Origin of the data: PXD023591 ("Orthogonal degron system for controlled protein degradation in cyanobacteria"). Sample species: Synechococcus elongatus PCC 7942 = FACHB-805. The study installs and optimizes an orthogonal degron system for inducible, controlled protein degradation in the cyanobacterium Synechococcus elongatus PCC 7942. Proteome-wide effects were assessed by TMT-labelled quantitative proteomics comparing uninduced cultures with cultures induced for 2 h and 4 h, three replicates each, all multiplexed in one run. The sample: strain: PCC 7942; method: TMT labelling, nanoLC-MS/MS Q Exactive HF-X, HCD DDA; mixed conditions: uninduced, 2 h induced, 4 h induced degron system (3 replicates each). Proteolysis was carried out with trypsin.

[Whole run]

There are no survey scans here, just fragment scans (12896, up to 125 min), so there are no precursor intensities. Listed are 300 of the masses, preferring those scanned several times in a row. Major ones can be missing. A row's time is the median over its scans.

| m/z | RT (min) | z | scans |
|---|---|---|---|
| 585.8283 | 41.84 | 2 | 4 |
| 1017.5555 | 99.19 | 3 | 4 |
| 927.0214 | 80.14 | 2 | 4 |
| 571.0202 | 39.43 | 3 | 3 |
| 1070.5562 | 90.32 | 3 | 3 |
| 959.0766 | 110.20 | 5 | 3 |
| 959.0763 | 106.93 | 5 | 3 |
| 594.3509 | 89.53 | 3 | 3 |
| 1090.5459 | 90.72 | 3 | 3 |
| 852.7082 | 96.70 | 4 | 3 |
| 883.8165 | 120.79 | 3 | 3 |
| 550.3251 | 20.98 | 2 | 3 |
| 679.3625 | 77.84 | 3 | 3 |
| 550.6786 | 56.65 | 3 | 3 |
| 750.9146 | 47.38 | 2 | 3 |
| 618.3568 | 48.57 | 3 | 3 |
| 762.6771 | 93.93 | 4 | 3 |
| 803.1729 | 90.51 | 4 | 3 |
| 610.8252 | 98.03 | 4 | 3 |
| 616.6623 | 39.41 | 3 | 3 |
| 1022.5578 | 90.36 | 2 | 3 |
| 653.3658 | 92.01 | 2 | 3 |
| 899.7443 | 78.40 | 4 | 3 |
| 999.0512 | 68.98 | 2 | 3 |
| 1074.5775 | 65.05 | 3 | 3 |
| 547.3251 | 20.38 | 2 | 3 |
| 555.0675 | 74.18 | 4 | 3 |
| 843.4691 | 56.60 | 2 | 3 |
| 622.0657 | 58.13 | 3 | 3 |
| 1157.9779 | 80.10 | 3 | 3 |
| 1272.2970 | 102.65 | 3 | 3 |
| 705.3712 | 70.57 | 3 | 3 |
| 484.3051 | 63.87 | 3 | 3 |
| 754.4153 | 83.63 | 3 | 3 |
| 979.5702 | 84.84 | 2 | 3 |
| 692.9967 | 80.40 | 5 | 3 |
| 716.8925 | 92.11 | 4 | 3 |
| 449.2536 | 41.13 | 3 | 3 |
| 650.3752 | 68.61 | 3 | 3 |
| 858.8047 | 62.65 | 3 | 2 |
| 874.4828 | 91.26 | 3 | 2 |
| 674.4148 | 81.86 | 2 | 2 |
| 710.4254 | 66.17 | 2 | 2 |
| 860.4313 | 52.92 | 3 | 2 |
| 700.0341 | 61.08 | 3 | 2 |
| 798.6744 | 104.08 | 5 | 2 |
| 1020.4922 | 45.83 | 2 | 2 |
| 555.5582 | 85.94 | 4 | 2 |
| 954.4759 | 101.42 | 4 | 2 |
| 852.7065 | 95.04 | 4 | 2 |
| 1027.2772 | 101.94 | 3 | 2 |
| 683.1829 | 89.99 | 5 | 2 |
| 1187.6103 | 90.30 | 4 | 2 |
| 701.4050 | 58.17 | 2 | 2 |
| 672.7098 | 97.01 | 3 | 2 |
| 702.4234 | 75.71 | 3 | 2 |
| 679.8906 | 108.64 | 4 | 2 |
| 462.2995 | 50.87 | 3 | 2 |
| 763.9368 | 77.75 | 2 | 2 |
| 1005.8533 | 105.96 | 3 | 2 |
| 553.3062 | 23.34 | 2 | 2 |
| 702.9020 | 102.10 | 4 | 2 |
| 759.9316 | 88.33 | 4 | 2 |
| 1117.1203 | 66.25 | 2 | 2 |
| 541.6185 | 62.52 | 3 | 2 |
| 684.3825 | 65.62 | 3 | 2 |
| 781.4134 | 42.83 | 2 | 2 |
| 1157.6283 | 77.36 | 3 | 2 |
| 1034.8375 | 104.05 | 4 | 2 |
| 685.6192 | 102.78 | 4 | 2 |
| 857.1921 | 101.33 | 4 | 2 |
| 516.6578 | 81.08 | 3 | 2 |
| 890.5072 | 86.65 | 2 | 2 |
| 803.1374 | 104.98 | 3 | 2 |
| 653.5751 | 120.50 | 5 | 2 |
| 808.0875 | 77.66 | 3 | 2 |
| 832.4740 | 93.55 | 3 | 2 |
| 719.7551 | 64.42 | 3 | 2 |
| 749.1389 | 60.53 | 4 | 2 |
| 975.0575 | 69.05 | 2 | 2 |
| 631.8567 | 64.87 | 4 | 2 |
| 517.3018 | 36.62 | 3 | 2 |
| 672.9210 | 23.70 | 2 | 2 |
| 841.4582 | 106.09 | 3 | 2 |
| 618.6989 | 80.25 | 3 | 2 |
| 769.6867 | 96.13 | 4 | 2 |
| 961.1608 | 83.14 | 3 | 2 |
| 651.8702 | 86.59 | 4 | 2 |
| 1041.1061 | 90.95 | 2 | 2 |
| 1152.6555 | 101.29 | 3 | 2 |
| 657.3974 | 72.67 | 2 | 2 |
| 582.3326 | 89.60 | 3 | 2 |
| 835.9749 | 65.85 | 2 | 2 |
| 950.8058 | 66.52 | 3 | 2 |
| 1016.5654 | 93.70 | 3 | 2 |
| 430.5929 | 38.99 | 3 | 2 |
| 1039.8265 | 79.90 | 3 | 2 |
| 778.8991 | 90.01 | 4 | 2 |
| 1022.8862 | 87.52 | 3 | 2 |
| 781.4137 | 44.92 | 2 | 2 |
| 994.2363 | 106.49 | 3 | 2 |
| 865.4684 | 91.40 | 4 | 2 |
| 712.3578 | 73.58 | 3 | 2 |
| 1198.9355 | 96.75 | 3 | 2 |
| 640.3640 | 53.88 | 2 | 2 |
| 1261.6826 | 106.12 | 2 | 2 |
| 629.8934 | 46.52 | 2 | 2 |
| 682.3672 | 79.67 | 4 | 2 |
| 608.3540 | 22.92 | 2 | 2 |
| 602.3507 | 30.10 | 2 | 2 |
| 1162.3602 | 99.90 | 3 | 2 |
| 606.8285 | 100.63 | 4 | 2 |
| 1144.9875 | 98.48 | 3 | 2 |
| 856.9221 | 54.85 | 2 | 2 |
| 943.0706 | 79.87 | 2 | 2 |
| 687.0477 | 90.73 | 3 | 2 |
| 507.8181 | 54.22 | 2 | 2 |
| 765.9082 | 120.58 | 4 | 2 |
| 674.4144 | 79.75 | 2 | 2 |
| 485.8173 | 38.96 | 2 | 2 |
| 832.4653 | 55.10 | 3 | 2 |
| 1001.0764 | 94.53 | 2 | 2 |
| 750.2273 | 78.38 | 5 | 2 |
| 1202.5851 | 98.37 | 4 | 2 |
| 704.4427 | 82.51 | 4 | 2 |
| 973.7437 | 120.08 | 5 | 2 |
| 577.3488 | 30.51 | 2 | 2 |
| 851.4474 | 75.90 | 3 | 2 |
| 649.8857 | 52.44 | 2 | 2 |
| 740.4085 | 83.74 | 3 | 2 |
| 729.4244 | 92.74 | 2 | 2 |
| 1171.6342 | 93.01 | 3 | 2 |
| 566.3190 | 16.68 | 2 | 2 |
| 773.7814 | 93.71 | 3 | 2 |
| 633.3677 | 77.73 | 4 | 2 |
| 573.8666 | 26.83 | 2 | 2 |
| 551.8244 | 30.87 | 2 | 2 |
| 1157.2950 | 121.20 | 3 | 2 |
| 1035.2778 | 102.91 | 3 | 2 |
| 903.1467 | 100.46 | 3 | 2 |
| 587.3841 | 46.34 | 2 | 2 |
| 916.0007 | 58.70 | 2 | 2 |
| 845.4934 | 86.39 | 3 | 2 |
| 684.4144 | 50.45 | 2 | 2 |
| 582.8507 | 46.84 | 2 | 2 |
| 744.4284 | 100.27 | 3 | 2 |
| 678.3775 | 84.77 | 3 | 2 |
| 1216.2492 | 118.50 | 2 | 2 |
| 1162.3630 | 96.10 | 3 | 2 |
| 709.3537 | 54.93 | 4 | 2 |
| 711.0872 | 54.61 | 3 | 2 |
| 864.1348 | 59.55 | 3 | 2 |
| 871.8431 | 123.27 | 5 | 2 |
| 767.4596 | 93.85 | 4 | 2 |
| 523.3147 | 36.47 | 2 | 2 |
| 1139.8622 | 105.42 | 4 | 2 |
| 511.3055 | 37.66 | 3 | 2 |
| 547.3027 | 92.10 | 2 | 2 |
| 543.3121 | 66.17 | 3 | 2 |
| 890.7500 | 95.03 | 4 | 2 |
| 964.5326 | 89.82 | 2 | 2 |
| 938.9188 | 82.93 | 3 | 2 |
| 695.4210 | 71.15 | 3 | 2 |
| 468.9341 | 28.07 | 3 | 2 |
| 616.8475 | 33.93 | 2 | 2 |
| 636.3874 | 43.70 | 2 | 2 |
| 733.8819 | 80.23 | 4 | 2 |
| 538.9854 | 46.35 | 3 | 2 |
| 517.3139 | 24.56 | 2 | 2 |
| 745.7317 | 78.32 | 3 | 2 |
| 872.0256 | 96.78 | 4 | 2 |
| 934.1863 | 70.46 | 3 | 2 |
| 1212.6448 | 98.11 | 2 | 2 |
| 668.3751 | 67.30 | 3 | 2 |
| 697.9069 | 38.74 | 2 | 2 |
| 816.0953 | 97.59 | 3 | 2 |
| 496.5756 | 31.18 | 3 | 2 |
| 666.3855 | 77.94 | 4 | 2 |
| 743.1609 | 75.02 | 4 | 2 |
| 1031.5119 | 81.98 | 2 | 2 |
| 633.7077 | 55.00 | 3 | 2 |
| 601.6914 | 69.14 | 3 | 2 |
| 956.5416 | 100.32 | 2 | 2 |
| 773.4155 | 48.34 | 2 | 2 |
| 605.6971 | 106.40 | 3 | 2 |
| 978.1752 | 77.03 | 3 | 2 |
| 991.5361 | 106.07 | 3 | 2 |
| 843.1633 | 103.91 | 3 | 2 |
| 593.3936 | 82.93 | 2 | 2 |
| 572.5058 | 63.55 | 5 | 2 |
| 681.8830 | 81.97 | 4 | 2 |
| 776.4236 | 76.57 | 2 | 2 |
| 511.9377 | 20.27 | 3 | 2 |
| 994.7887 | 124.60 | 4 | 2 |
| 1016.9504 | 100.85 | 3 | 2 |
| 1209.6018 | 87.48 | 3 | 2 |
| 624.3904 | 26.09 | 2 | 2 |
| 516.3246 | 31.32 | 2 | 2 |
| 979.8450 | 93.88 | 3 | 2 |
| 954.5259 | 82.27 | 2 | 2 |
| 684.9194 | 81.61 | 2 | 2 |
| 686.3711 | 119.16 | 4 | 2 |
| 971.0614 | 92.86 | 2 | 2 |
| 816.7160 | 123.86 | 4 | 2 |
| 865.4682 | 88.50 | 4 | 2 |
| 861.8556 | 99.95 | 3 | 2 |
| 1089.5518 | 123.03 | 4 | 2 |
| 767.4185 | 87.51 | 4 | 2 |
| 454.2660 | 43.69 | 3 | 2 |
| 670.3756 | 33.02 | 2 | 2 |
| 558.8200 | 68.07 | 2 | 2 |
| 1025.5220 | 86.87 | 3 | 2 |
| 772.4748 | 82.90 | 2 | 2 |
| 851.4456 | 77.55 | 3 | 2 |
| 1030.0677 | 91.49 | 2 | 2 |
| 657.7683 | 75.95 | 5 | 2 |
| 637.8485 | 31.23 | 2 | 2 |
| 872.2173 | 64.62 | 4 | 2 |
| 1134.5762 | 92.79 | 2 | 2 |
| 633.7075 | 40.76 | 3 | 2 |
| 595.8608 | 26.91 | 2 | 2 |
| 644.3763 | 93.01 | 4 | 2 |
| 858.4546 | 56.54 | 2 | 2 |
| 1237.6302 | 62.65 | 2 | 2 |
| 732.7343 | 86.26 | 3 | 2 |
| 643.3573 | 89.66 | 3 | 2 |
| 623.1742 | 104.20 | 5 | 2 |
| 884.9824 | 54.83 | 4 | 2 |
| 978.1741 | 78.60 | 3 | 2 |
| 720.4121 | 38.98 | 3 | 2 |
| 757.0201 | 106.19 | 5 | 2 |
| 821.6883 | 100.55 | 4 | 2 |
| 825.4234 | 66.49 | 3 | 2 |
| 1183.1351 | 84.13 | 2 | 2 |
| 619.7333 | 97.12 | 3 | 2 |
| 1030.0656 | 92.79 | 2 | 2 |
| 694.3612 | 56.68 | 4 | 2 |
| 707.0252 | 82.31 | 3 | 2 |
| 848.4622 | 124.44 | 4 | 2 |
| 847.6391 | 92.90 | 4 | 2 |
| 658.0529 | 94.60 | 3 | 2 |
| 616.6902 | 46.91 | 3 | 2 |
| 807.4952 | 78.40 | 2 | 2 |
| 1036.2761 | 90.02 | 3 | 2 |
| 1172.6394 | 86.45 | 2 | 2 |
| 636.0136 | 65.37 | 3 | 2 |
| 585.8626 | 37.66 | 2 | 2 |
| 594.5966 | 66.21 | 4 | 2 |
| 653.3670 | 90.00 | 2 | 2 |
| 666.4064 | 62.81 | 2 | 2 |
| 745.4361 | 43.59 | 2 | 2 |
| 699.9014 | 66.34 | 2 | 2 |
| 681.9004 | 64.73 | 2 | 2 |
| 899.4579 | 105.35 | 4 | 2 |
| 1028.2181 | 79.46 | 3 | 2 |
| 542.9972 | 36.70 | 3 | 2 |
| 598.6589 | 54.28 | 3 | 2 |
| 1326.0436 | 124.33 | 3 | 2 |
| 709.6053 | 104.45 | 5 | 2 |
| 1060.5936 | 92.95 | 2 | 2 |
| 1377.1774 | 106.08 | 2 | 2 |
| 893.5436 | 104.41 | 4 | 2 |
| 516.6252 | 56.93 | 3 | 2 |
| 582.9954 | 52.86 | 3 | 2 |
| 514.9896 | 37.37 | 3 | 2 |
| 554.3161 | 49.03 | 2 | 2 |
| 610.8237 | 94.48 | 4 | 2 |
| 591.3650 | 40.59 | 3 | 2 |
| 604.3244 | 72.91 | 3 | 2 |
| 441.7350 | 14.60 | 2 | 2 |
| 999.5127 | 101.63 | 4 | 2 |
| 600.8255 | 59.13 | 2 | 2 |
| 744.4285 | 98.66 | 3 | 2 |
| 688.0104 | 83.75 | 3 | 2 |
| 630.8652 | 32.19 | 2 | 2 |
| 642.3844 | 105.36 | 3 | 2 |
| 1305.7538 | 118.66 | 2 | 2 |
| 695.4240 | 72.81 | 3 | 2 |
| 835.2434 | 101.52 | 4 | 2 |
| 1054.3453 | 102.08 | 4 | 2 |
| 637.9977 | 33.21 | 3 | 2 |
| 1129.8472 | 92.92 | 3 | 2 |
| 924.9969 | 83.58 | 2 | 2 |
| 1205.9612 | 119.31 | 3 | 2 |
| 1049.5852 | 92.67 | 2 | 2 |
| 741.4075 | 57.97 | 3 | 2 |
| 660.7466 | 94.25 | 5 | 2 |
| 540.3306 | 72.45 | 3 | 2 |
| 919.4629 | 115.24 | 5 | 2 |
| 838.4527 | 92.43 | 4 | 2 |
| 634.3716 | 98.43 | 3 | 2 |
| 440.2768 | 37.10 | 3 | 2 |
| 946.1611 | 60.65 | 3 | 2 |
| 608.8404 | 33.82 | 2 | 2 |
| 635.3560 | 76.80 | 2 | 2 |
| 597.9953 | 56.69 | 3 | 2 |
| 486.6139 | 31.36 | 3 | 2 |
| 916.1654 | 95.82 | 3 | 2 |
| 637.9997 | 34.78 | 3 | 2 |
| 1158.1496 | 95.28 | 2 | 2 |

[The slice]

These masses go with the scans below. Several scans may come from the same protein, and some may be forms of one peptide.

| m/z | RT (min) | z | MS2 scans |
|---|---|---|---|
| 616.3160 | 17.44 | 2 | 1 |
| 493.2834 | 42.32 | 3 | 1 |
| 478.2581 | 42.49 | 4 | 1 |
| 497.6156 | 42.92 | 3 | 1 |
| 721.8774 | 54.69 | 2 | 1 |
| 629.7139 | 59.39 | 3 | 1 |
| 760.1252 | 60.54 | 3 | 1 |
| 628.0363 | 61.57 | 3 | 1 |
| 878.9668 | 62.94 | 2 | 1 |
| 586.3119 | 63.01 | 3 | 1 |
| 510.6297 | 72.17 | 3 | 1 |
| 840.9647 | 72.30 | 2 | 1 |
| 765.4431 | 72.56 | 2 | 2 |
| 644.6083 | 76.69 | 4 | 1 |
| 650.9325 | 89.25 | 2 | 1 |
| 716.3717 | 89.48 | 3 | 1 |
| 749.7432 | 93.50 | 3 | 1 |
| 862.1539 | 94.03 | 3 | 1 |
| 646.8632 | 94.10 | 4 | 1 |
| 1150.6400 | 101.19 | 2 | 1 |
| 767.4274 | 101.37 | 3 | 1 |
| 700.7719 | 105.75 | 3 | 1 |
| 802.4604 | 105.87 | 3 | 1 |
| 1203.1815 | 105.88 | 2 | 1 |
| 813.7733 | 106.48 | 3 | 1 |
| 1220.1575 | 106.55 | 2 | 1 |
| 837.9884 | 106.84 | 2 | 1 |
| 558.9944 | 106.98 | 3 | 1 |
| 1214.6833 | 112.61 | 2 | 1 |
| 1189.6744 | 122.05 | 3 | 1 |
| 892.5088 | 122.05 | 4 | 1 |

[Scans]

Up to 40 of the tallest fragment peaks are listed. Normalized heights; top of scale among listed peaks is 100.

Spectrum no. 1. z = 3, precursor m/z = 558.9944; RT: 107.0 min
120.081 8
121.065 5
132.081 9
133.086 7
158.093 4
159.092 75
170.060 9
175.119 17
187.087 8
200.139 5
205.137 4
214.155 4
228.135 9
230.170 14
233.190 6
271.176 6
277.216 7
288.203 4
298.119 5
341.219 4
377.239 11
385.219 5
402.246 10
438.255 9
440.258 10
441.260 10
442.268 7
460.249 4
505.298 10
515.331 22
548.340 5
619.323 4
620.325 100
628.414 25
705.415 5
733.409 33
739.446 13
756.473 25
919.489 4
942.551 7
Proposed peptide: (+229.16)-FQDLWQLLNIR
Conf.: 0.90
From: Methionine--tRNA ligase (metG, Q31P47)
Fragment ions: y1 +R (175.119), y2 +I (288.203), y3 +N (402.246), y4 +L (515.331), y5 +L (628.414), y6 +Q (756.473), y7 +W (942.551), b1 +(+229.16)-F (377.239), b2 +Q (505.298), b3 +D (620.325), b4 +L (733.409), b5 +W (919.489), y1-NH3 (158.093), y2-NH3 (271.176), y3-NH3 (385.219), y6-NH3 (739.446), a4 (705.415), int LN-CO (200.139), int LN (228.135), int LLN (341.219), imm F (120.081), imm W (159.092), cleaved tag (230.170)

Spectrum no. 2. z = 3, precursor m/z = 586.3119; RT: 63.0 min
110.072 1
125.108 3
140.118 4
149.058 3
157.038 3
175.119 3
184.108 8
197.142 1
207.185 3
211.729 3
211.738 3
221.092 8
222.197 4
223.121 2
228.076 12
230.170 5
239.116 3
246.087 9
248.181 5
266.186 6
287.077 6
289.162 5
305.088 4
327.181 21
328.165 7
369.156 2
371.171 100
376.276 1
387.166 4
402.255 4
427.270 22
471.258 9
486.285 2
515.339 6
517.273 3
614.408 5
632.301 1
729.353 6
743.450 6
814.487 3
Proposed peptide: (+229.16)-TAIVEAVDPDLDNR
Conf.: 0.90
From: ATP-dependent zinc metalloprotease FtsH (ftsH, Q31PP7)
Fragment ions: y1 +R (175.119), y2 +N (289.162), y4 +LD (517.273), y5 +D (632.301), y6 +P (729.353), b2 +(+229.16)-TA (402.255), b3 +I (515.339), b4 +V (614.408), b5 +E (743.450), b6 +A (814.487), y3-NH3 (387.166), cleaved tag (230.170)

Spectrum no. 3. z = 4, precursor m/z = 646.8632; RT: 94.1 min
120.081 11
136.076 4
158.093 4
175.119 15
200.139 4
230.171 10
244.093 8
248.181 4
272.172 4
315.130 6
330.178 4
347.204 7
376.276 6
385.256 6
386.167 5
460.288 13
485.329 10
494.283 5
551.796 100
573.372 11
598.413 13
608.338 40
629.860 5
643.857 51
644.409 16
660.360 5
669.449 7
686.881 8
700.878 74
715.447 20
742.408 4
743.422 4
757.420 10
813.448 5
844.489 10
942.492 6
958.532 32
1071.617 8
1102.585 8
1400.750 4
Proposed peptide: (+229.16)-RTPGFAGADLANLLNEAAILTAR
Conf.: 0.99
From: ATP-dependent zinc metalloprotease FtsH (ftsH, Q31PP7)
Fragment ions: y1 +R (175.119), y3 +TA (347.204), y4 +L (460.288), y5 +I (573.372), y6 +A (644.409), y7 +A (715.447), y8 +E (844.489), y9 +N (958.532), y10 +L (1071.617), b8 2+ (494.283), b9 +D (1102.585), b9 2+ (551.796), b10 2+ +L (608.338), b11 2+ +A (643.857), b12 +N (1400.750), b12 2+ (700.878), b13 2+ +L (757.420), y1-NH3 (158.093), y3-NH3 (330.178), int NE (244.093), int NEA (315.130), int NEAA (386.167), imm F (120.081), cleaved tag (230.171)

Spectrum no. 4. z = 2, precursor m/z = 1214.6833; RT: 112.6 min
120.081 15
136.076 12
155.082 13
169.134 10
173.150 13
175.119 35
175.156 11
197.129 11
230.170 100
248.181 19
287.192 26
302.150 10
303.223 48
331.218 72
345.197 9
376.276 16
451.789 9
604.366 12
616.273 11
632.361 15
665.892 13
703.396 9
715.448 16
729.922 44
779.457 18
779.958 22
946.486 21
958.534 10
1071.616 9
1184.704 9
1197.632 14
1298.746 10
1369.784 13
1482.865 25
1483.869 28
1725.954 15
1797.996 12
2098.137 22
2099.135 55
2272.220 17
Compared with scan 3, the neutral mass is about 156.07 Da lighter. The peaks in common include scan 3's y1, y7, y9 and y10.
Proposed peptide: (+229.16)-TPGFAGADLANLLNEAAILTAR
Conf.: 0.99
From: ATP-dependent zinc metalloprotease FtsH (ftsH, Q31PP7)
Fragment ions: y1 +R (175.119), y7 (715.448), y9 +NE (958.534), y10 +L (1071.616), y11 +L (1184.704), y12 +N (1298.746), y13 +A (1369.784), y14 +L (1482.865), y17 +GAD (1725.954), y21 (2098.137), b1 +(+229.16)-T (331.218), b4 +PGF (632.361), b5 +A (703.396), b8 +GAD (946.486), a1 (303.223), a4 (604.366), int PG (155.082), int PGF (302.150), imm F (120.081), cleaved tag (230.170), y14 isotope (1483.869)

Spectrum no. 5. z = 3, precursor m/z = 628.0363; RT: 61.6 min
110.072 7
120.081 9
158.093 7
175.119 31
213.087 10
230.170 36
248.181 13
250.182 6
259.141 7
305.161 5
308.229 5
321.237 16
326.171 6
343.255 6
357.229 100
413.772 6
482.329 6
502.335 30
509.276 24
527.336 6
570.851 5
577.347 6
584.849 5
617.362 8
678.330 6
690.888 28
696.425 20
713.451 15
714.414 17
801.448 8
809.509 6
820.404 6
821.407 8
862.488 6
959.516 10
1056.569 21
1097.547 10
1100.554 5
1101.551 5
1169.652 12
Proposed peptide: (+229.16)-LRVDLPGTSPDLITR
Conf.: 0.99
From: ATP-dependent zinc metalloprotease FtsH (ftsH, Q31PP7)
Fragment ions: y1 +R (175.119), y4 +LIT (502.335), y5 +D (617.362), y6 +P (714.414), y7 +S (801.448), y9 +GT (959.516), y10 +P (1056.569), y11 +L (1169.652), b1 +(+229.16)-L (343.255), b2 2+ +R (250.182), b4 +VD (713.451), b4 2+ (357.229), b5 2+ +L (413.772), b9 2+ (584.849), b11 2+ +PD (690.888), y1-NH3 (158.093), y2-NH3 (259.141), b2-NH3 (482.329), b4-NH3 (696.425), b5-NH3 (809.509), int PD (213.087), int DLP (326.171), cleaved tag (230.170)

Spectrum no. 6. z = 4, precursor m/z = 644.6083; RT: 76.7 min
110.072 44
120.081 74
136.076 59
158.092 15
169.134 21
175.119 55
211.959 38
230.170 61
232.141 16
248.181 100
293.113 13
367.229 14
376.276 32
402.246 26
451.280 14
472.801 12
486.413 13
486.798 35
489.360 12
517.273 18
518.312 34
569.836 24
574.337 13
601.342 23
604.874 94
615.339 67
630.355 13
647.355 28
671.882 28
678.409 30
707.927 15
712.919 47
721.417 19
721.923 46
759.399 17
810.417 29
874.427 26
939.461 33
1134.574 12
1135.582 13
Proposed peptide: (+229.16)-AK(+229.16)ENAPC(+57.02)IVFIDEIDAVGR
Conf.: 0.99
From: ATP-dependent zinc metalloprotease FtsH (ftsH, Q31PP7)
Fragment ions: y1 +R (175.119), y2 +G (232.141), y4 +AV (402.246), y5 +D (517.273), y6 +I (630.355), y7 +E (759.399), y8 +D (874.427), y10 +FI (1134.574), b4 2+ (451.280), b5 2+ +A (486.798), b7 2+ +PC(+57.02) (615.339), b8 2+ +I (671.882), b9 2+ +V (721.417), y1-NH3 (158.092), imm F (120.081), cleaved tag (230.170), y10 isotope (1135.582)

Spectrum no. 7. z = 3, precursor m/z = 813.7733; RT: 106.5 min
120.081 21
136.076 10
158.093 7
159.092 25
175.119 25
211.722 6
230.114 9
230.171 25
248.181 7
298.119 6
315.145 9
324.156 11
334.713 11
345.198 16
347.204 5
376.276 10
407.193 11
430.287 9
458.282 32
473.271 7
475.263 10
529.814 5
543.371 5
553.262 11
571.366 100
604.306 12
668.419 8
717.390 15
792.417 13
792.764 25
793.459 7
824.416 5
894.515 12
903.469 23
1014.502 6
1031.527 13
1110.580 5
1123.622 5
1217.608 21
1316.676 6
Proposed peptide: (+229.16)-DILPPETQVWQWIEQTAR
Conf.: 0.99
From: Histidine--tRNA ligase (hisS, Q31KX6)
Fragment ions: y1 +R (175.119), y3 +TA (347.204), y4 +Q (475.263), y5 +E (604.306), y6 +I (717.390), y7 +W (903.469), y8 +Q (1031.527), y9 +W (1217.608), y10 +V (1316.676), b1 +(+229.16)-D (345.198), b2 +I (458.282), b3 +L (571.366), b4 +P (668.419), b6 +PE (894.515), b8 +TQ (1123.622), y1-NH3 (158.093), y8-NH3 (1014.502), a2 (430.287), a3 (543.371), int TQ (230.114), int WQ (315.145), int PPE (324.156), int PPETQ (553.262), imm W (159.092), cleaved tag (230.171)

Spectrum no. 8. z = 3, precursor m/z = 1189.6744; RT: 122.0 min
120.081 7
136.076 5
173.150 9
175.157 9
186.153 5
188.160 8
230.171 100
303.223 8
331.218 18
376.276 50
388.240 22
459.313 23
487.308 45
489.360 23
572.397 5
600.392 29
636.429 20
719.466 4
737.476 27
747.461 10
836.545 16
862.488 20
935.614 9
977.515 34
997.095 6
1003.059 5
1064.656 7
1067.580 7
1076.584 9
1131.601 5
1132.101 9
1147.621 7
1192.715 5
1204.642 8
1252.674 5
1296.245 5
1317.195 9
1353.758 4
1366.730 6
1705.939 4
Proposed peptide: (+229.16)-TGVLFDDVAGIEEAK(+229.16)EELQEVVTFLK(+229.16)
Conf.: 0.99
From: ATP-dependent zinc metalloprotease FtsH (ftsH, Q31PP7)
Fragment ions: y1 +K(+229.16) (376.276), y2 +L (489.360), y3 +F (636.429), y4 +T (737.476), y5 +V (836.545), y6 +V (935.614), y7 +E (1064.656), y8 +Q (1192.715), b1 +(+229.16)-T (331.218), b2 +G (388.240), b3 +V (487.308), b4 +L (600.392), b5 +F (747.461), b6 +D (862.488), b7 +D (977.515), b8 +V (1076.584), b9 +A (1147.621), b10 +G (1204.642), b17 2+ (1131.601), y4-H2O (719.466), a1 (303.223), a3 (459.313), a4 (572.397), imm F (120.081), cleaved tag (230.171), b17 2+ isotope (1132.101)

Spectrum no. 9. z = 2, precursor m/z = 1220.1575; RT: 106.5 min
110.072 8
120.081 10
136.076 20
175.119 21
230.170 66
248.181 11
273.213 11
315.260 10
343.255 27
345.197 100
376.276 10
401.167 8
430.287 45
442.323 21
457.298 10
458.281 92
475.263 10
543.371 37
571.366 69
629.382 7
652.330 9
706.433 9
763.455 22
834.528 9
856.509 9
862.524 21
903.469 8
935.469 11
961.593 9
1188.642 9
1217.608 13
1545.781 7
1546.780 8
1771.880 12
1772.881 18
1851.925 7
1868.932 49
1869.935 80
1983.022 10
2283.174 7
The same neutral mass as scan 7, in a different charge state and at about the same time. Recurring here: scan 7's b1, b2, b3, y1, y4, y7 and y9.
Proposed peptide: (+229.16)-DILPPETQVWQWIEQTAR
Conf.: 0.90
From: Histidine--tRNA ligase (hisS, Q31KX6)
Fragment ions: y1 +R (175.119), y4 +QTA (475.263), y7 +WIE (903.469), y9 +WQ (1217.608), y12 +TQV (1545.781), y14 +PE (1771.880), y15 +P (1868.932), b1 +(+229.16)-D (345.197), b2 +I (458.281), b3 +L (571.366), a2 (430.287), a3 (543.371), int PPETQV (652.330), cleaved tag (230.170), y12 isotope (1546.780), y14 isotope (1772.881), y15 isotope (1869.935)

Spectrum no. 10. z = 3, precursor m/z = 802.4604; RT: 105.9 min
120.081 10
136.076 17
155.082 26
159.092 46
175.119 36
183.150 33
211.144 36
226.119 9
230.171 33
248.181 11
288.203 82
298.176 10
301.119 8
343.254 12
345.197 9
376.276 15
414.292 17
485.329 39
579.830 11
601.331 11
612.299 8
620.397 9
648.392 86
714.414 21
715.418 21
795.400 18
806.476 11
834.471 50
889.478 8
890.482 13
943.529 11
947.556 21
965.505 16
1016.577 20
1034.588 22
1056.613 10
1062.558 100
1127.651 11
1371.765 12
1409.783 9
Proposed peptide: (+229.16)-LAAYWLSPLVPGISQEIYR
Conf.: 0.90
From: Methionine--tRNA ligase (metG, Q31P47)
Fragment ions: y1 +R (175.119), y6 (795.400), y8 +GI (965.505), y9 +P (1062.558), y12 +PLV (1371.765), b1 +(+229.16)-L (343.254), b2 +A (414.292), b3 +A (485.329), b4 +Y (648.392), b5 +W (834.471), b6 +L (947.556), b7 +S (1034.588), y7-H2O (890.482), b7-H2O (1016.577), a4 (620.397), a5 (806.476), int PG (155.082), int PL-CO (183.150), int PL (211.144), int LSP (298.176), int PGISQE (612.299), imm Y (136.076), imm W (159.092), cleaved tag (230.171)

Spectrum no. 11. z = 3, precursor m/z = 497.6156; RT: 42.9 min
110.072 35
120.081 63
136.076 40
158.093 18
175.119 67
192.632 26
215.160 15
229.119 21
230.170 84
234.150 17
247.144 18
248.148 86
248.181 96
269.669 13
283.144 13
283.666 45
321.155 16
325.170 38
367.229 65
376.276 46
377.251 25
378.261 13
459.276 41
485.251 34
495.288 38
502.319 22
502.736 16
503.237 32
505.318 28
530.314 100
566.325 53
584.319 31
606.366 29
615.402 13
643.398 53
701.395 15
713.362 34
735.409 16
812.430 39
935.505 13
Proposed peptide: (+229.16)-HQAIVEVFYR
Conf.: 0.99
From: Methionine--tRNA ligase (metG, Q31P47)
Fragment ions: y1 +R (175.119), y3 +FY (485.251), y4 +V (584.319), y5 +E (713.362), y6 +V (812.430), b1 +(+229.16)-H (367.229), b2 +Q (495.288), b2 2+ (248.148), b3 +A (566.325), b3 2+ (283.666), y1-NH3 (158.093), y2-NH3 (321.155), int VE (229.119), int VF (247.144), imm H (110.072), imm F (120.081), imm Y (136.076), cleaved tag (230.170)
Probably co-isolated: (+229.16)-TQAILETEK(+229.16), charge 3, m/z 497.63; its peaks: y1 (376.276), b2 (459.276), y2 (505.318), b3 (530.314), y3 (606.366), b4 (643.398), y4 (735.409)

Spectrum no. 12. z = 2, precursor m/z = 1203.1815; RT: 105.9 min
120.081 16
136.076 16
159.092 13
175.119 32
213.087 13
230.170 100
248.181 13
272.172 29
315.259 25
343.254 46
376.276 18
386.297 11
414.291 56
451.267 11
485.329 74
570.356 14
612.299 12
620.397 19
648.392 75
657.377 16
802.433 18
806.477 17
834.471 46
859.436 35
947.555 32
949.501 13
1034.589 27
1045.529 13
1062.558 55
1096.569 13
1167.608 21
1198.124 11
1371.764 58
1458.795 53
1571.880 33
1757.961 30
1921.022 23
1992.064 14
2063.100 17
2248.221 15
The same neutral mass as scan 10, at another charge and at about the same time. The peaks in common include scan 10's b3, b4, b5, b6, b7, y1, y9 and y12.
Proposed peptide: (+229.16)-LAAYWLSPLVPGISQEIYR
Conf.: 0.99
From: Methionine--tRNA ligase (metG, Q31P47)
Fragment ions: y1 +R (175.119), y3 +IY (451.267), y9 (1062.558), y12 +PLV (1371.764), y13 +S (1458.795), y14 +L (1571.880), y15 +W (1757.961), y16 +Y (1921.022), y17 +A (1992.064), y18 +A (2063.100), b1 +(+229.16)-L (343.254), b2 +A (414.291), b3 +A (485.329), b4 +Y (648.392), b5 +W (834.471), b6 +L (947.555), b7 +S (1034.589), y9-NH3 (1045.529), a1 (315.259), a2 (386.297), a4 (620.397), a5 (806.477), int PGISQE (612.299), imm Y (136.076), imm W (159.092), cleaved tag (230.170)

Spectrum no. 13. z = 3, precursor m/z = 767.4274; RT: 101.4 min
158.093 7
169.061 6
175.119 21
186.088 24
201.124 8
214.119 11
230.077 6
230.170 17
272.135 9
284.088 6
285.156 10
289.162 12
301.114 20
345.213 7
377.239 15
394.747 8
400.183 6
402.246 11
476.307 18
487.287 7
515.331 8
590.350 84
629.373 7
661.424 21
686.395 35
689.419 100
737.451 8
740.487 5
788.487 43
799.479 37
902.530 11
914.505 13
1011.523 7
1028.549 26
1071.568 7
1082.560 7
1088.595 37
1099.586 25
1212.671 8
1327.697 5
Proposed peptide: (+229.16)-FVNVVNADLANDLGNLLNR
Conf.: 0.99
From: Methionine--tRNA ligase (metG, Q31P47)
Fragment ions: y1 +R (175.119), y2 +N (289.162), y3 +L (402.246), y4 +L (515.331), y5 +N (629.373), y6 +G (686.395), y7 +L (799.479), y8 +D (914.505), y9 +N (1028.549), y10 +A (1099.586), y11 +L (1212.671), y12 +D (1327.697), b1 +(+229.16)-F (377.239), b2 +V (476.307), b3 +N (590.350), b4 +V (689.419), b5 +V (788.487), b6 +N (902.530), b8 +AD (1088.595), y1-NH3 (158.093), y2-NH3 (272.135), y9-NH3 (1011.523), y10-NH3 (1082.560), b8-NH3 (1071.568), a4 (661.424), int NA (186.088), int VN (214.119), int ND (230.077), int VNA (285.156), int NAD (301.114), int VNAD (400.183), cleaved tag (230.170)

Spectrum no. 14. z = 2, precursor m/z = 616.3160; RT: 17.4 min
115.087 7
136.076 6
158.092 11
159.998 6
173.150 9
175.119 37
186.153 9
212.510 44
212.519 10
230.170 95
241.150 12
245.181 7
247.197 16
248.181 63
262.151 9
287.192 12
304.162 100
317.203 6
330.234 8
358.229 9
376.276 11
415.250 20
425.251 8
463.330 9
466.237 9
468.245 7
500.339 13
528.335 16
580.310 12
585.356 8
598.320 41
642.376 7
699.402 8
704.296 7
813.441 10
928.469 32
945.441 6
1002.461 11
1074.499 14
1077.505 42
Proposed peptide: (+229.16)-GAGIGGGNDER
Conf.: 0.50
Other contenders: (+229.16)-GAGLGGGNDER, probability 0.50
These differ only by I and L, which have the same mass.
From: ATP-dependent zinc metalloprotease FtsH (ftsH, Q31PP7)
Fragment ions (best match): y1 +R (175.119), y2 +E (304.162), y7 (704.296), y10 +AGI (945.441), b1 +(+229.16)-G (287.192), b2 +A (358.229), b3 +G (415.250), b4 +I (528.335), b5 +G (585.356), b6 +G (642.376), b7 +G (699.402), b8 +N (813.441), b9 +D (928.469), y1-NH3 (158.092), a2 (330.234), a4 (500.339), cleaved tag (230.170)

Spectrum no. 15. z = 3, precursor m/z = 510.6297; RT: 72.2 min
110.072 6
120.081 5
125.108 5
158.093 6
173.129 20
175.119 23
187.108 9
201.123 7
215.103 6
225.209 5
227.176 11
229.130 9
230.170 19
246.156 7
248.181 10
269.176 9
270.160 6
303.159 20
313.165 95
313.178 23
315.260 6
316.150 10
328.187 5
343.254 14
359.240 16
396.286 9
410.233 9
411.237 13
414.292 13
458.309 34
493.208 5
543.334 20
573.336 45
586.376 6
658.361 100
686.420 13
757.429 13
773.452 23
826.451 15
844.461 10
Proposed peptide: (+229.16)-LAEDVSLDVIAR
Conf.: 0.99
From: ATP-dependent zinc metalloprotease FtsH (ftsH, Q31PP7)
Fragment ions: y1 +R (175.119), y2 +A (246.156), y3 +I (359.240), y4 +V (458.309), y5 +D (573.336), y6 +L (686.420), y7 +S (773.452), b1 +(+229.16)-L (343.254), b2 +A (414.292), b3 +E (543.334), b4 +D (658.361), b5 +V (757.429), b6 +S (844.461), y1-NH3 (158.093), y2-NH3 (229.130), b2-H2O (396.286), b6-H2O (826.451), a1 (315.260), int SL-CO (173.129), int VS (187.108), int SL (201.123), int DV (215.103), int SLD (316.150), int LDV (328.187), cleaved tag (230.170)

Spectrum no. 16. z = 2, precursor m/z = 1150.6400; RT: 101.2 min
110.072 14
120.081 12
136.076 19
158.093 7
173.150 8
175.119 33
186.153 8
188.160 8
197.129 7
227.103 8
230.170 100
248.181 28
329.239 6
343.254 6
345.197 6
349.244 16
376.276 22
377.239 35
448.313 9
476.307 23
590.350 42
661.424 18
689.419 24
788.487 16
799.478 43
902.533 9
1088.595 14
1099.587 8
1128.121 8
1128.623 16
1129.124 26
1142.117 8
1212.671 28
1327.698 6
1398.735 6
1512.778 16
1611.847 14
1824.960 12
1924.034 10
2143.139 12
The same neutral mass as scan 13, at another charge and at about the same time. The peaks in common include that scan's b5, b6, b8, y1, y7, y10, y11 and y12.
Proposed peptide: (+229.16)-FVNVVNADLANDLGNLLNR
Conf.: 0.99
From: Methionine--tRNA ligase (metG, Q31P47)
Fragment ions: y1 +R (175.119), y7 (799.478), y10 +AND (1099.587), y11 +L (1212.671), y12 +D (1327.698), y13 +A (1398.735), y14 +N (1512.778), y15 +V (1611.847), y17 +NV (1824.960), y18 +V (1924.034), b1 +(+229.16)-F (377.239), b2 +V (476.307), b3 +N (590.350), b4 +V (689.419), b5 +V (788.487), b6 +N (902.533), b8 +AD (1088.595), y1-NH3 (158.093), a1 (349.244), a2 (448.313), a4 (661.424), precursor-NH3 2+ (1142.117), imm F (120.081), cleaved tag (230.170)

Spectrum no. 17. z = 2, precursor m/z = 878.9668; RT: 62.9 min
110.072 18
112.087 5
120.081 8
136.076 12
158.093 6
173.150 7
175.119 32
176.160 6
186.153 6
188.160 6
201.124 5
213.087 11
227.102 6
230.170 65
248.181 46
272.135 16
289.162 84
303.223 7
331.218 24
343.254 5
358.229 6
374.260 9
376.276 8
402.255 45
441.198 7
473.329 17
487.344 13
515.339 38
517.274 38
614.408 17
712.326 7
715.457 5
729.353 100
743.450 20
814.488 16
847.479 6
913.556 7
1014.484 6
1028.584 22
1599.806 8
Same neutral mass as scan 2, at another charge and at about the same time. Shared peaks include that scan's b3, b4, b5, b6, y1, y2, y4 and y6.
Proposed peptide: (+229.16)-TAIVEAVDPDLDNR
Conf.: 0.99
From: ATP-dependent zinc metalloprotease FtsH (ftsH, Q31PP7)
Fragment ions: y1 +R (175.119), y2 +N (289.162), y4 +LD (517.274), y6 +PD (729.353), y9 +AVD (1014.484), b1 +(+229.16)-T (331.218), b2 +A (402.255), b3 +I (515.339), b4 +V (614.408), b5 +E (743.450), b6 +A (814.488), b7 +V (913.556), b8 +D (1028.584), y1-NH3 (158.093), y2-NH3 (272.135), y6-NH3 (712.326), a1 (303.223), a2 (374.260), a3 (487.344), a5 (715.457), int DP (213.087), int DPDL (441.198), imm R-NH3 (112.087), cleaved tag (230.170)

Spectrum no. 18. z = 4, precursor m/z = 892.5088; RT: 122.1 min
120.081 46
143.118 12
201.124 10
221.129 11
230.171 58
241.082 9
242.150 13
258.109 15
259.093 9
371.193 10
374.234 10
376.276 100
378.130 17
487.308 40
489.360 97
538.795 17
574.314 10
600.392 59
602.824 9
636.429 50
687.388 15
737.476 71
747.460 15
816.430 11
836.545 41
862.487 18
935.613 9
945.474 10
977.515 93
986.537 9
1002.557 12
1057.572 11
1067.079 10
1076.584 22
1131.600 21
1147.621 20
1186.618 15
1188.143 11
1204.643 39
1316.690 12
Same neutral mass as scan 8, in a different charge state and at about the same time. Recurring here: scan 8's b10, b17 2+, y1, y2, y3, y4, y5 and y6.
Proposed peptide: (+229.16)-TGVLFDDVAGIEEAK(+229.16)EELQEVVTFLK(+229.16)
Conf.: 0.90
From: ATP-dependent zinc metalloprotease FtsH (ftsH, Q31PP7)
Fragment ions: y1 +K(+229.16) (376.276), y2 +L (489.360), y3 +F (636.429), y4 +T (737.476), y5 +V (836.545), y6 +V (935.613), b3 +(+229.16)-TGV (487.308), b4 +L (600.392), b5 +F (747.460), b6 +D (862.487), b7 +D (977.515), b8 +V (1076.584), b9 +A (1147.621), b10 +G (1204.643), b15 2+ (1002.557), b16 2+ +E (1067.079), b17 2+ +E (1131.600), b18 2+ +L (1188.143), b20 2+ +QE (1316.690), int VT (201.124), int EE-H2O (241.082), int LQ (242.150), int QE (258.109), int EE (259.093), int ELQ (371.193), int FDD (378.130), int EEAK(+229.16) (687.388), imm F (120.081), cleaved tag (230.171)

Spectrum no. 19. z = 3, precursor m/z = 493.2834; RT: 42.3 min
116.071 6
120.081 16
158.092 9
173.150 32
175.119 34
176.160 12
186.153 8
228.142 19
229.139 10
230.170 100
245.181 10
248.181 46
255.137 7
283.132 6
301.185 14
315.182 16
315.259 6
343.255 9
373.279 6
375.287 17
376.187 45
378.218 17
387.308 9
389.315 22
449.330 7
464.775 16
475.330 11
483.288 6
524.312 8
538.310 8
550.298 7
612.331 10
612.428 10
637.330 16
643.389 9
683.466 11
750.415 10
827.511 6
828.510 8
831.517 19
Proposed peptide: (+229.16)-RNEVLSFVER
Conf.: 0.99
From: Methionine--tRNA ligase (metG, Q31P47)
Fragment ions: y1 +R (175.119), y4 +FVE (550.298), y5 +S (637.330), y6 +L (750.415), b3 2+ +(+229.16)-RNE (315.182), b6 2+ +VLS (464.775), b7 2+ +F (538.310), y1-NH3 (158.092), b2-NH3 (483.288), b3-NH3 (612.331), int FVE (376.187), imm F (120.081), cleaved tag (230.170)

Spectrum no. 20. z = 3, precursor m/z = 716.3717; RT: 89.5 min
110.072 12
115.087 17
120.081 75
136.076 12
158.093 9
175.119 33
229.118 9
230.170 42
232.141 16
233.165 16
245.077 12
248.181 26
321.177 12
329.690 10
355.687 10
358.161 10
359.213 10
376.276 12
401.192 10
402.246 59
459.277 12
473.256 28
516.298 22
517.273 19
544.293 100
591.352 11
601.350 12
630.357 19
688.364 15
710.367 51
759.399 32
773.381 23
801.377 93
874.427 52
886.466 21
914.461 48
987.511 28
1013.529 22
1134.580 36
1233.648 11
Against scan 6, the neutral mass is about 428.31 Da lighter. Shared peaks include that scan's y1, y2, y4, y5, y6, y7, y8 and y10.
Proposed peptide: (+229.16)-ENAPC(+57.02)IVFIDEIDAVGR
Conf.: 0.99
From: ATP-dependent zinc metalloprotease FtsH (ftsH, Q31PP7)
Fragment ions: y1 +R (175.119), y2 +G (232.141), y4 +AV (402.246), y5 +D (517.273), y6 +I (630.357), y7 +E (759.399), y8 +D (874.427), y9 +I (987.511), y10 +F (1134.580), y11 +V (1233.648), b1 +(+229.16)-E (359.213), b2 +N (473.256), b3 +A (544.293), b5 +PC(+57.02) (801.377), b6 +I (914.461), b7 +V (1013.529), y1-NH3 (158.093), a3 (516.298), a5 (773.381), a6 (886.466), precursor-H2O 3+ (710.367), int ID (229.118), int DE (245.077), int IDE (358.161), imm F (120.081), cleaved tag (230.170)

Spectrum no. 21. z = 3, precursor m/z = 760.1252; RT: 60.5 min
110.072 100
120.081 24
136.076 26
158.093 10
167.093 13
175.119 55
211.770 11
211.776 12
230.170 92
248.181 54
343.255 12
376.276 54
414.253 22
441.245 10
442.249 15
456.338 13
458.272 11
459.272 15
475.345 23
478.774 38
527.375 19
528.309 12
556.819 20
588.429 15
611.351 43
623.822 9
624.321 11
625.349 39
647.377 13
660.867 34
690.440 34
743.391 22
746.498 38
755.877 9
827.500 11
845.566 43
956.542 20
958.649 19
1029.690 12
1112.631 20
Proposed peptide: (+229.16)-LIAYHEVGHAIVGTLVK(+229.16)
Conf.: 0.99
From: ATP-dependent zinc metalloprotease FtsH (ftsH, Q31PP7)
Fragment ions: y1 +K(+229.16) (376.276), y2 +V (475.345), y3 +L (588.429), y5 +GT (746.498), y6 +V (845.566), y7 +I (958.649), y8 +A (1029.690), b1 +(+229.16)-L (343.255), b2 +I (456.338), b3 +A (527.375), b4 +Y (690.440), b5 +H (827.500), b5 2+ (414.253), b6 +E (956.542), b6 2+ (478.774), b7 2+ +V (528.309), b8 +G (1112.631), b8 2+ (556.819), b9 2+ +H (625.349), b10 2+ +A (660.867), imm H (110.072), imm Y (136.076), cleaved tag (230.170)

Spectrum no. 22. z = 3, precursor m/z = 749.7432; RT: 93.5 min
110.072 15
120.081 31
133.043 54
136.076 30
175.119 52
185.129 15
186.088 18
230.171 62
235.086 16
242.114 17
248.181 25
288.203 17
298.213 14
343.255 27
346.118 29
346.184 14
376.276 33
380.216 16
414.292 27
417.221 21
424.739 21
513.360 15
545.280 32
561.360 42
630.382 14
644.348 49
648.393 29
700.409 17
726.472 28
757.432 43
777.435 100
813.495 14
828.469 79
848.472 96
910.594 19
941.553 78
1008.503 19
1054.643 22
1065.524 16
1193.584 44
Proposed peptide: (+229.16)-LAFSEAC(+57.02)GQILALVQAGNR
Conf.: 0.99
From: Methionine--tRNA ligase (metG, Q31P47)
Fragment ions: y1 +R (175.119), y3 +GN (346.184), y4 +A (417.221), y5 +Q (545.280), y6 +V (644.348), y7 +L (757.432), y8 +A (828.469), y9 +L (941.553), y10 +I (1054.643), b1 +(+229.16)-L (343.255), b2 +A (414.292), b3 +F (561.360), b4 +S (648.393), b5 +E (777.435), b6 +A (848.472), b7 +C(+57.02) (1008.503), b8 +G (1065.524), b9 +Q (1193.584), b4-H2O (630.382), int LA (185.129), int GQ (186.088), int ILA (298.213), int C(+57.02)GQ (346.118), imm F (120.081), imm C(cam) (133.043), cleaved tag (230.171)

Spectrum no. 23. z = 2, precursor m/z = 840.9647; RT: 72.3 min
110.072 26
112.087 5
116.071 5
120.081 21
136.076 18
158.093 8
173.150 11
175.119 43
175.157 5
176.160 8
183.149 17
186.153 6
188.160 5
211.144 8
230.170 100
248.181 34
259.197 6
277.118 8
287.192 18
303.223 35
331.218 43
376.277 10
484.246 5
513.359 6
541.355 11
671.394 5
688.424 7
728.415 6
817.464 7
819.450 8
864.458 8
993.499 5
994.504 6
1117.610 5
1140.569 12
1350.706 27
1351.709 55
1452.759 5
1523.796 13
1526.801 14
Proposed peptide: (+229.16)-TPIFEQTALFER
Conf.: 0.99
From: Histidine--tRNA ligase (hisS, Q31KX6)
Fragment ions: y1 +R (175.119), y7 (864.458), y8 +E (993.499), y9 +F (1140.569), y11 +PI (1350.706), b1 +(+229.16)-T (331.218), b3 +PI (541.355), b4 +F (688.424), b5 +E (817.464), b8 +QTA (1117.610), y1-NH3 (158.093), a1 (303.223), a3 (513.359), imm R-NH3 (112.087), imm F (120.081), cleaved tag (230.170), y8 isotope (994.504)

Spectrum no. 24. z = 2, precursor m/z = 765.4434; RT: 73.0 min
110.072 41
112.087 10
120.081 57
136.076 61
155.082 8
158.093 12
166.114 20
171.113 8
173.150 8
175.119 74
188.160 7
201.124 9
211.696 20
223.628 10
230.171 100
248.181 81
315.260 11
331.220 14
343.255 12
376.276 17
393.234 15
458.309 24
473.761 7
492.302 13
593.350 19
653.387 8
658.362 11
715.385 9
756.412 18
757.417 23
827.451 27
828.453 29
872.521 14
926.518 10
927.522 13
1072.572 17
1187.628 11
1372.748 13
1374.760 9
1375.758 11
Same neutral mass as scan 15, at another charge. The peaks in common include that scan's b1, b4, y1 and y4.
Proposed peptide: (+229.16)-LAEDVSLDVIAR
Conf.: 0.90
From: ATP-dependent zinc metalloprotease FtsH (ftsH, Q31PP7)
Fragment ions: y1 +R (175.119), y4 +VIA (458.309), y8 (872.521), y11 +AED (1187.628), b1 +(+229.16)-L (343.255), b4 +AED (658.362), b8 (1072.572), y1-NH3 (158.093), a1 (315.260), imm R-NH3 (112.087), cleaved tag (230.171)

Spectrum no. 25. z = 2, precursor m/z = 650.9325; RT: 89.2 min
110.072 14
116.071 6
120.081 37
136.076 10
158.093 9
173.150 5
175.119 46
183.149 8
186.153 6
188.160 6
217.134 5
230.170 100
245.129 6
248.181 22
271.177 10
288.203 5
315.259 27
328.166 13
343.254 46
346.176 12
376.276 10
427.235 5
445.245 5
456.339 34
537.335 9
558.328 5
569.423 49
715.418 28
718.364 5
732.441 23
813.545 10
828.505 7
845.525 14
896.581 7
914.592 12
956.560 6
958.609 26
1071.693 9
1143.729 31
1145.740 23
Proposed peptide: (+229.16)-IILPFTVLR
Conf.: 0.99
From: site-specific DNA-methyltransferase (adenine-specific) (Synpcc7942_1060, Q31PC9)
Fragment ions: y1 +R (175.119), y2 +L (288.203), y6 (732.441), y7 +L (845.525), y8 +I (958.609), b1 +(+229.16)-I (343.254), b2 +I (456.339), b3 +L (569.423), b5 +PF (813.545), b6 +T (914.592), y1-NH3 (158.093), y2-NH3 (271.177), y6-NH3 (715.418), y7-NH3 (828.505), b6-H2O (896.581), a1 (315.259), int PF-CO (217.134), int PF (245.129), int PFT-H2O (328.166), int PFT (346.176), int PFTV (445.245), int PFTVL (558.328), imm F (120.081), cleaved tag (230.170)

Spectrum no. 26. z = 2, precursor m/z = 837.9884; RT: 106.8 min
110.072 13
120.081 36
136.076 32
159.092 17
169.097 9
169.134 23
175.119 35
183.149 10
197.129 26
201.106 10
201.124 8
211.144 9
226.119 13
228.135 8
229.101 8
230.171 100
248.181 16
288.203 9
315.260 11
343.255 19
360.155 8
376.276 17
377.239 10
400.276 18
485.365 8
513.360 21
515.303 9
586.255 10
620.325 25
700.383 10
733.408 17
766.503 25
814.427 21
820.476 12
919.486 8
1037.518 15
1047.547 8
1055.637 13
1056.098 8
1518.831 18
The same neutral mass as scan 1, in a different charge state and at about the same time. The peaks in common include scan 1's b1, b3, b4, b5, y1 and y2.
Proposed peptide: (+229.16)-FQDLWQLLNIR
Conf.: 0.90
From: Methionine--tRNA ligase (metG, Q31P47)
Fragment ions: y1 +R (175.119), y2 +I (288.203), y8 (1055.637), b1 +(+229.16)-F (377.239), b3 +QD (620.325), b4 +L (733.408), b5 +W (919.486), b6 +Q (1047.547), imm F (120.081), imm W (159.092), cleaved tag (230.171)

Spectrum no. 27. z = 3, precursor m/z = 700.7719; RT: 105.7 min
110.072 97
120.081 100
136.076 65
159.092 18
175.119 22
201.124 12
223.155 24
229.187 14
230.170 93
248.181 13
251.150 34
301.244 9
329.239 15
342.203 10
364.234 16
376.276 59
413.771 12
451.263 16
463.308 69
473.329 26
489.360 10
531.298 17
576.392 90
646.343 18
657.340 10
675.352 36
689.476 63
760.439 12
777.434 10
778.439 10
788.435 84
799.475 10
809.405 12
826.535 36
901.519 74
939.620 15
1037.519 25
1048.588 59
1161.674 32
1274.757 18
Proposed peptide: (+229.16)-VSDGSLLFLLHLISK(+229.16)
Conf.: 0.90
From: site-specific DNA-methyltransferase (adenine-specific) (Synpcc7942_1060, Q31PC9)
Fragment ions: y1 +K(+229.16) (376.276), y2 +S (463.308), y3 +I (576.392), y4 +L (689.476), y5 +H (826.535), y5 2+ (413.771), y6 +L (939.620), b1 +(+229.16)-V (329.239), b3 +SD (531.298), b5 +GS (675.352), b6 +L (788.435), b7 +L (901.519), b8 +F (1048.588), b9 +L (1161.674), b10 +L (1274.757), y2-H2O 2+ (223.155), b5-H2O (657.340), a1 (301.244), a6 (760.439), int SL (201.124), int LH (251.150), int LLH (364.234), int HLIS (451.263), imm H (110.072), imm F (120.081), cleaved tag (230.170)

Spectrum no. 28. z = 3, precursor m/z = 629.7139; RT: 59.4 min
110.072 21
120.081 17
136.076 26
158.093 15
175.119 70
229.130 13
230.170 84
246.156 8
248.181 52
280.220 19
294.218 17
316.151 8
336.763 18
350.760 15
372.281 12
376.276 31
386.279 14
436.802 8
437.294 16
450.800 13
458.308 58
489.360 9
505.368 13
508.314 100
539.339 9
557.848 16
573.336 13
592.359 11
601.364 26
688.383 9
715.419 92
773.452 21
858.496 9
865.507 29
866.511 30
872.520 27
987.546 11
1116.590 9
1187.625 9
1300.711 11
Against scan 24, this peptide measures about 357.25 Da heavier. Recurring here: scan 24's y1, y4, y8 and y11.
Proposed peptide: (+229.16)-K(+229.16)LAEDVSLDVIAR
Conf.: 0.99
From: ATP-dependent zinc metalloprotease FtsH (ftsH, Q31PP7)
Fragment ions: y1 +R (175.119), y2 +A (246.156), y4 +VI (458.308), y5 +D (573.336), y7 +SL (773.452), y8 +V (872.520), y9 +D (987.546), y10 +E (1116.590), y11 +A (1187.625), y12 +L (1300.711), b1 2+ +(+229.16)-K(+229.16) (294.218), b2 2+ +L (350.760), b3 2+ +A (386.279), b4 2+ +E (450.800), b5 2+ +D (508.314), b6 2+ +V (557.848), b7 2+ +S (601.364), b9 2+ +LD (715.419), y1-NH3 (158.093), y2-NH3 (229.130), b7-H2O 2+ (592.359), int SLD (316.151), cleaved tag (230.170)

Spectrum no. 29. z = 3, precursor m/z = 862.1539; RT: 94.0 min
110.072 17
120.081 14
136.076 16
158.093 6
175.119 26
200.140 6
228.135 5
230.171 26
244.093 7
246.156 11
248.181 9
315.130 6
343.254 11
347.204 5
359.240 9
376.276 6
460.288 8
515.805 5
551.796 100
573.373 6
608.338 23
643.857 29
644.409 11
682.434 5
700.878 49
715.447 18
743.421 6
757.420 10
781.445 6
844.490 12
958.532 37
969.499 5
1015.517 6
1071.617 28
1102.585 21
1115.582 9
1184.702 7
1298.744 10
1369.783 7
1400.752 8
The same neutral mass as scan 3, at another charge and at about the same time. Recurring here: scan 3's y3, y4, y5, y6, y7, y8, y9 and y10.
Proposed peptide: (+229.16)-RTPGFAGADLANLLNEAAILTAR
Conf.: 0.99
From: ATP-dependent zinc metalloprotease FtsH (ftsH, Q31PP7)
Fragment ions: y1 +R (175.119), y2 +A (246.156), y3 +T (347.204), y4 +L (460.288), y5 +I (573.373), y6 +A (644.409), y7 +A (715.447), y8 +E (844.490), y9 +N (958.532), y10 +L (1071.617), y11 +L (1184.702), y12 +N (1298.744), y13 +A (1369.783), b9 (1102.585), b9 2+ (551.796), b10 2+ +L (608.338), b11 2+ +A (643.857), b12 +N (1400.752), b12 2+ (700.878), b13 2+ +L (757.420), y1-NH3 (158.093), int NL-CO (200.140), int NL (228.135), int NE (244.093), int NEA (315.130), imm F (120.081), cleaved tag (230.171)

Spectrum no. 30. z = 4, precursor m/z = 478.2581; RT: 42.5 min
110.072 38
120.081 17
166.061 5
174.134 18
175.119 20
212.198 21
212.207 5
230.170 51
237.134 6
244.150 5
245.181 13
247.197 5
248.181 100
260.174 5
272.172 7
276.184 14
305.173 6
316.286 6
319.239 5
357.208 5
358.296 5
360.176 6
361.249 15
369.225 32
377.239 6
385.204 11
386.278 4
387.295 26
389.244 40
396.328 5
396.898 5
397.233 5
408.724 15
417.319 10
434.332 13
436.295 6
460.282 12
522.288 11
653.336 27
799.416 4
Proposed peptide: (+229.16)-LRDSDINFDVHPPR
Conf.: 0.90
From: ATP-dependent zinc metalloprotease FtsH (ftsH, Q31PP7)
Fragment ions: y1 +R (175.119), y2 +P (272.172), y3 +P (369.225), b5 2+ (408.724), b7 2+ +IN (522.288), b9 2+ +FD (653.336), b5-NH3 (799.416), imm H (110.072), imm F (120.081), cleaved tag (230.170)

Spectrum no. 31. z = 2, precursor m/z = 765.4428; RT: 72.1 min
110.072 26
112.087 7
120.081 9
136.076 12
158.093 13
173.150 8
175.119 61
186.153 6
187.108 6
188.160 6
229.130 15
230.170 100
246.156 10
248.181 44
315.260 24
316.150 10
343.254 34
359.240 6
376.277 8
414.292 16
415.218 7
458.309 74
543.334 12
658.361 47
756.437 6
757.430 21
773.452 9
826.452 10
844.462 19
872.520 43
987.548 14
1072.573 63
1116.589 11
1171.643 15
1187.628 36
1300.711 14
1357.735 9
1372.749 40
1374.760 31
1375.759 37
The same precursor as scan 24. The peaks in common include that scan's b1, b4, b8, y1, y4, y8 and y11.
Proposed peptide: (+229.16)-LAEDVSLDVIAR
Conf.: 0.99
From: ATP-dependent zinc metalloprotease FtsH (ftsH, Q31PP7)
Fragment ions: y1 +R (175.119), y2 +A (246.156), y3 +I (359.240), y4 +V (458.309), y7 +SLD (773.452), y8 +V (872.520), y9 +D (987.548), y10 +E (1116.589), y11 +A (1187.628), b1 +(+229.16)-L (343.254), b2 +A (414.292), b3 +E (543.334), b4 +D (658.361), b5 +V (757.430), b6 +S (844.462), b8 +LD (1072.573), b9 +V (1171.643), y1-NH3 (158.093), y2-NH3 (229.130), b6-H2O (826.452), a1 (315.260), precursor-H2O 2+ (756.437), int VS (187.108), int SLD (316.150), int DVSL (415.218), imm R-NH3 (112.087), cleaved tag (230.170)

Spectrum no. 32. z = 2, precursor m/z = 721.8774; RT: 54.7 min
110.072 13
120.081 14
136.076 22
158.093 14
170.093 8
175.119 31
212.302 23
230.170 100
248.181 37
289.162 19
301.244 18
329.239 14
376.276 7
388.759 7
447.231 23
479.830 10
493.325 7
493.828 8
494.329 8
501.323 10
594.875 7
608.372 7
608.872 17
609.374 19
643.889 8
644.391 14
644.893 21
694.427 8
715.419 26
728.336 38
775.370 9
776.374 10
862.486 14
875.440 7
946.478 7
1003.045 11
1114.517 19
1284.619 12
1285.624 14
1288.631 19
Proposed peptide: (+229.16)-VTAVDFYEGGR
Conf.: 0.99
From: ATP-dependent zinc metalloprotease FtsH (ftsH, Q31PP7)
Fragment ions: y1 +R (175.119), y3 +GG (289.162), y6 +FYE (728.336), y10 (1114.517), b1 +(+229.16)-V (329.239), b3 +TA (501.323), b5 +VD (715.419), b6 +F (862.486), y1-NH3 (158.093), a1 (301.244), imm F (120.081), imm Y (136.076), cleaved tag (230.170)

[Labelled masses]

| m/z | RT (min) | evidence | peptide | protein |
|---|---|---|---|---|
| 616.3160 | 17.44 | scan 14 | (+229.16)-GAGIGGGNDER (I or L uncertain) | ftsH |
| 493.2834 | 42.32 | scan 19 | (+229.16)-RNEVLSFVER | metG |
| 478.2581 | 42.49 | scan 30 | (+229.16)-LRDSDINFDVHPPR | ftsH |
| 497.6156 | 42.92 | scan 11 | (+229.16)-HQAIVEVFYR | metG |
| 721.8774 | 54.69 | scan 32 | (+229.16)-VTAVDFYEGGR | ftsH |
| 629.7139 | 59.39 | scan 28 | (+229.16)-K(+229.16)LAEDVSLDVIAR | ftsH |
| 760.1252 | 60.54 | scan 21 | (+229.16)-LIAYHEVGHAIVGTLVK(+229.16) | ftsH |
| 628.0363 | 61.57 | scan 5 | (+229.16)-LRVDLPGTSPDLITR | ftsH |
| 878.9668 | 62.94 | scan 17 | (+229.16)-TAIVEAVDPDLDNR | ftsH |
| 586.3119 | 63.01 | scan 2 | (+229.16)-TAIVEAVDPDLDNR | ftsH |
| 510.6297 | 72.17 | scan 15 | (+229.16)-LAEDVSLDVIAR | ftsH |
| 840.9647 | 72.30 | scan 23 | (+229.16)-TPIFEQTALFER | hisS |
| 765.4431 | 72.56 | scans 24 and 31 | (+229.16)-LAEDVSLDVIAR | ftsH |
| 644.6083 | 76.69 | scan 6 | (+229.16)-AK(+229.16)ENAPC(+57.02)IVFIDEIDAVGR | ftsH |
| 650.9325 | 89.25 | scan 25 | (+229.16)-IILPFTVLR | site-specific DNA-methyltransferase (adenine-specific) (Q31PC9) |
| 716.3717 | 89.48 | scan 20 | (+229.16)-ENAPC(+57.02)IVFIDEIDAVGR | ftsH |
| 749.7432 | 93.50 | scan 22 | (+229.16)-LAFSEAC(+57.02)GQILALVQAGNR | metG |
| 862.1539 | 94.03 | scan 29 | (+229.16)-RTPGFAGADLANLLNEAAILTAR | ftsH |
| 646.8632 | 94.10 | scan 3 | (+229.16)-RTPGFAGADLANLLNEAAILTAR | ftsH |
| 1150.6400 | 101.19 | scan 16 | (+229.16)-FVNVVNADLANDLGNLLNR | metG |
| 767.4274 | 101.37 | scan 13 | (+229.16)-FVNVVNADLANDLGNLLNR | metG |
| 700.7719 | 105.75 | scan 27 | (+229.16)-VSDGSLLFLLHLISK(+229.16) | site-specific DNA-methyltransferase (adenine-specific) (Q31PC9) |
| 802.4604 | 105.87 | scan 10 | (+229.16)-LAAYWLSPLVPGISQEIYR | metG |
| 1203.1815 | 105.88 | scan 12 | (+229.16)-LAAYWLSPLVPGISQEIYR | metG |
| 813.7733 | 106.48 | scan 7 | (+229.16)-DILPPETQVWQWIEQTAR | hisS |
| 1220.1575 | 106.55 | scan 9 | (+229.16)-DILPPETQVWQWIEQTAR | hisS |
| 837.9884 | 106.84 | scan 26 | (+229.16)-FQDLWQLLNIR | metG |
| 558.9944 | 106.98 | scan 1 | (+229.16)-FQDLWQLLNIR | metG |
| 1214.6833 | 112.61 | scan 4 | (+229.16)-TPGFAGADLANLLNEAAILTAR | ftsH |
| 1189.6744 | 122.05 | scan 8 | (+229.16)-TGVLFDDVAGIEEAK(+229.16)EELQEVVTFLK(+229.16) | ftsH |
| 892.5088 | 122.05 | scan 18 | (+229.16)-TGVLFDDVAGIEEAK(+229.16)EELQEVVTFLK(+229.16) | ftsH |

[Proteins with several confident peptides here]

- Scans 1, 10, 11, 12, 13, 16, 19, 22 and 26: 6 peptides of Methionine--tRNA ligase (metG, Q31P47). These scans cover residues 78-88, 100-109, 189-198, 345-363, 407-425 and 457-475 of its 525 residues.
- Scans 2, 3, 4, 5, 6, 8, 14, 15, 17, 18, 20, 21, 24, 28, 29, 30, 31 and 32: 13 peptides of ATP-dependent zinc metalloprotease FtsH (ftsH, Q31PP7). These scans cover residues 58-82, 86-114, 169-194, 262-280, 283-293, 361-396 and 431-447 of its 630 residues.
- Scans 7, 9 and 23: 2 peptides of Histidine--tRNA ligase (hisS, Q31KX6). These scans cover residues 12-29 and 42-53 of its 435 residues.
- Scans 25 and 27: 2 peptides of site-specific DNA-methyltransferase (adenine-specific) (Synpcc7942_1060, Q31PC9). These scans cover residues 124-132 and 413-427 of its 675 residues.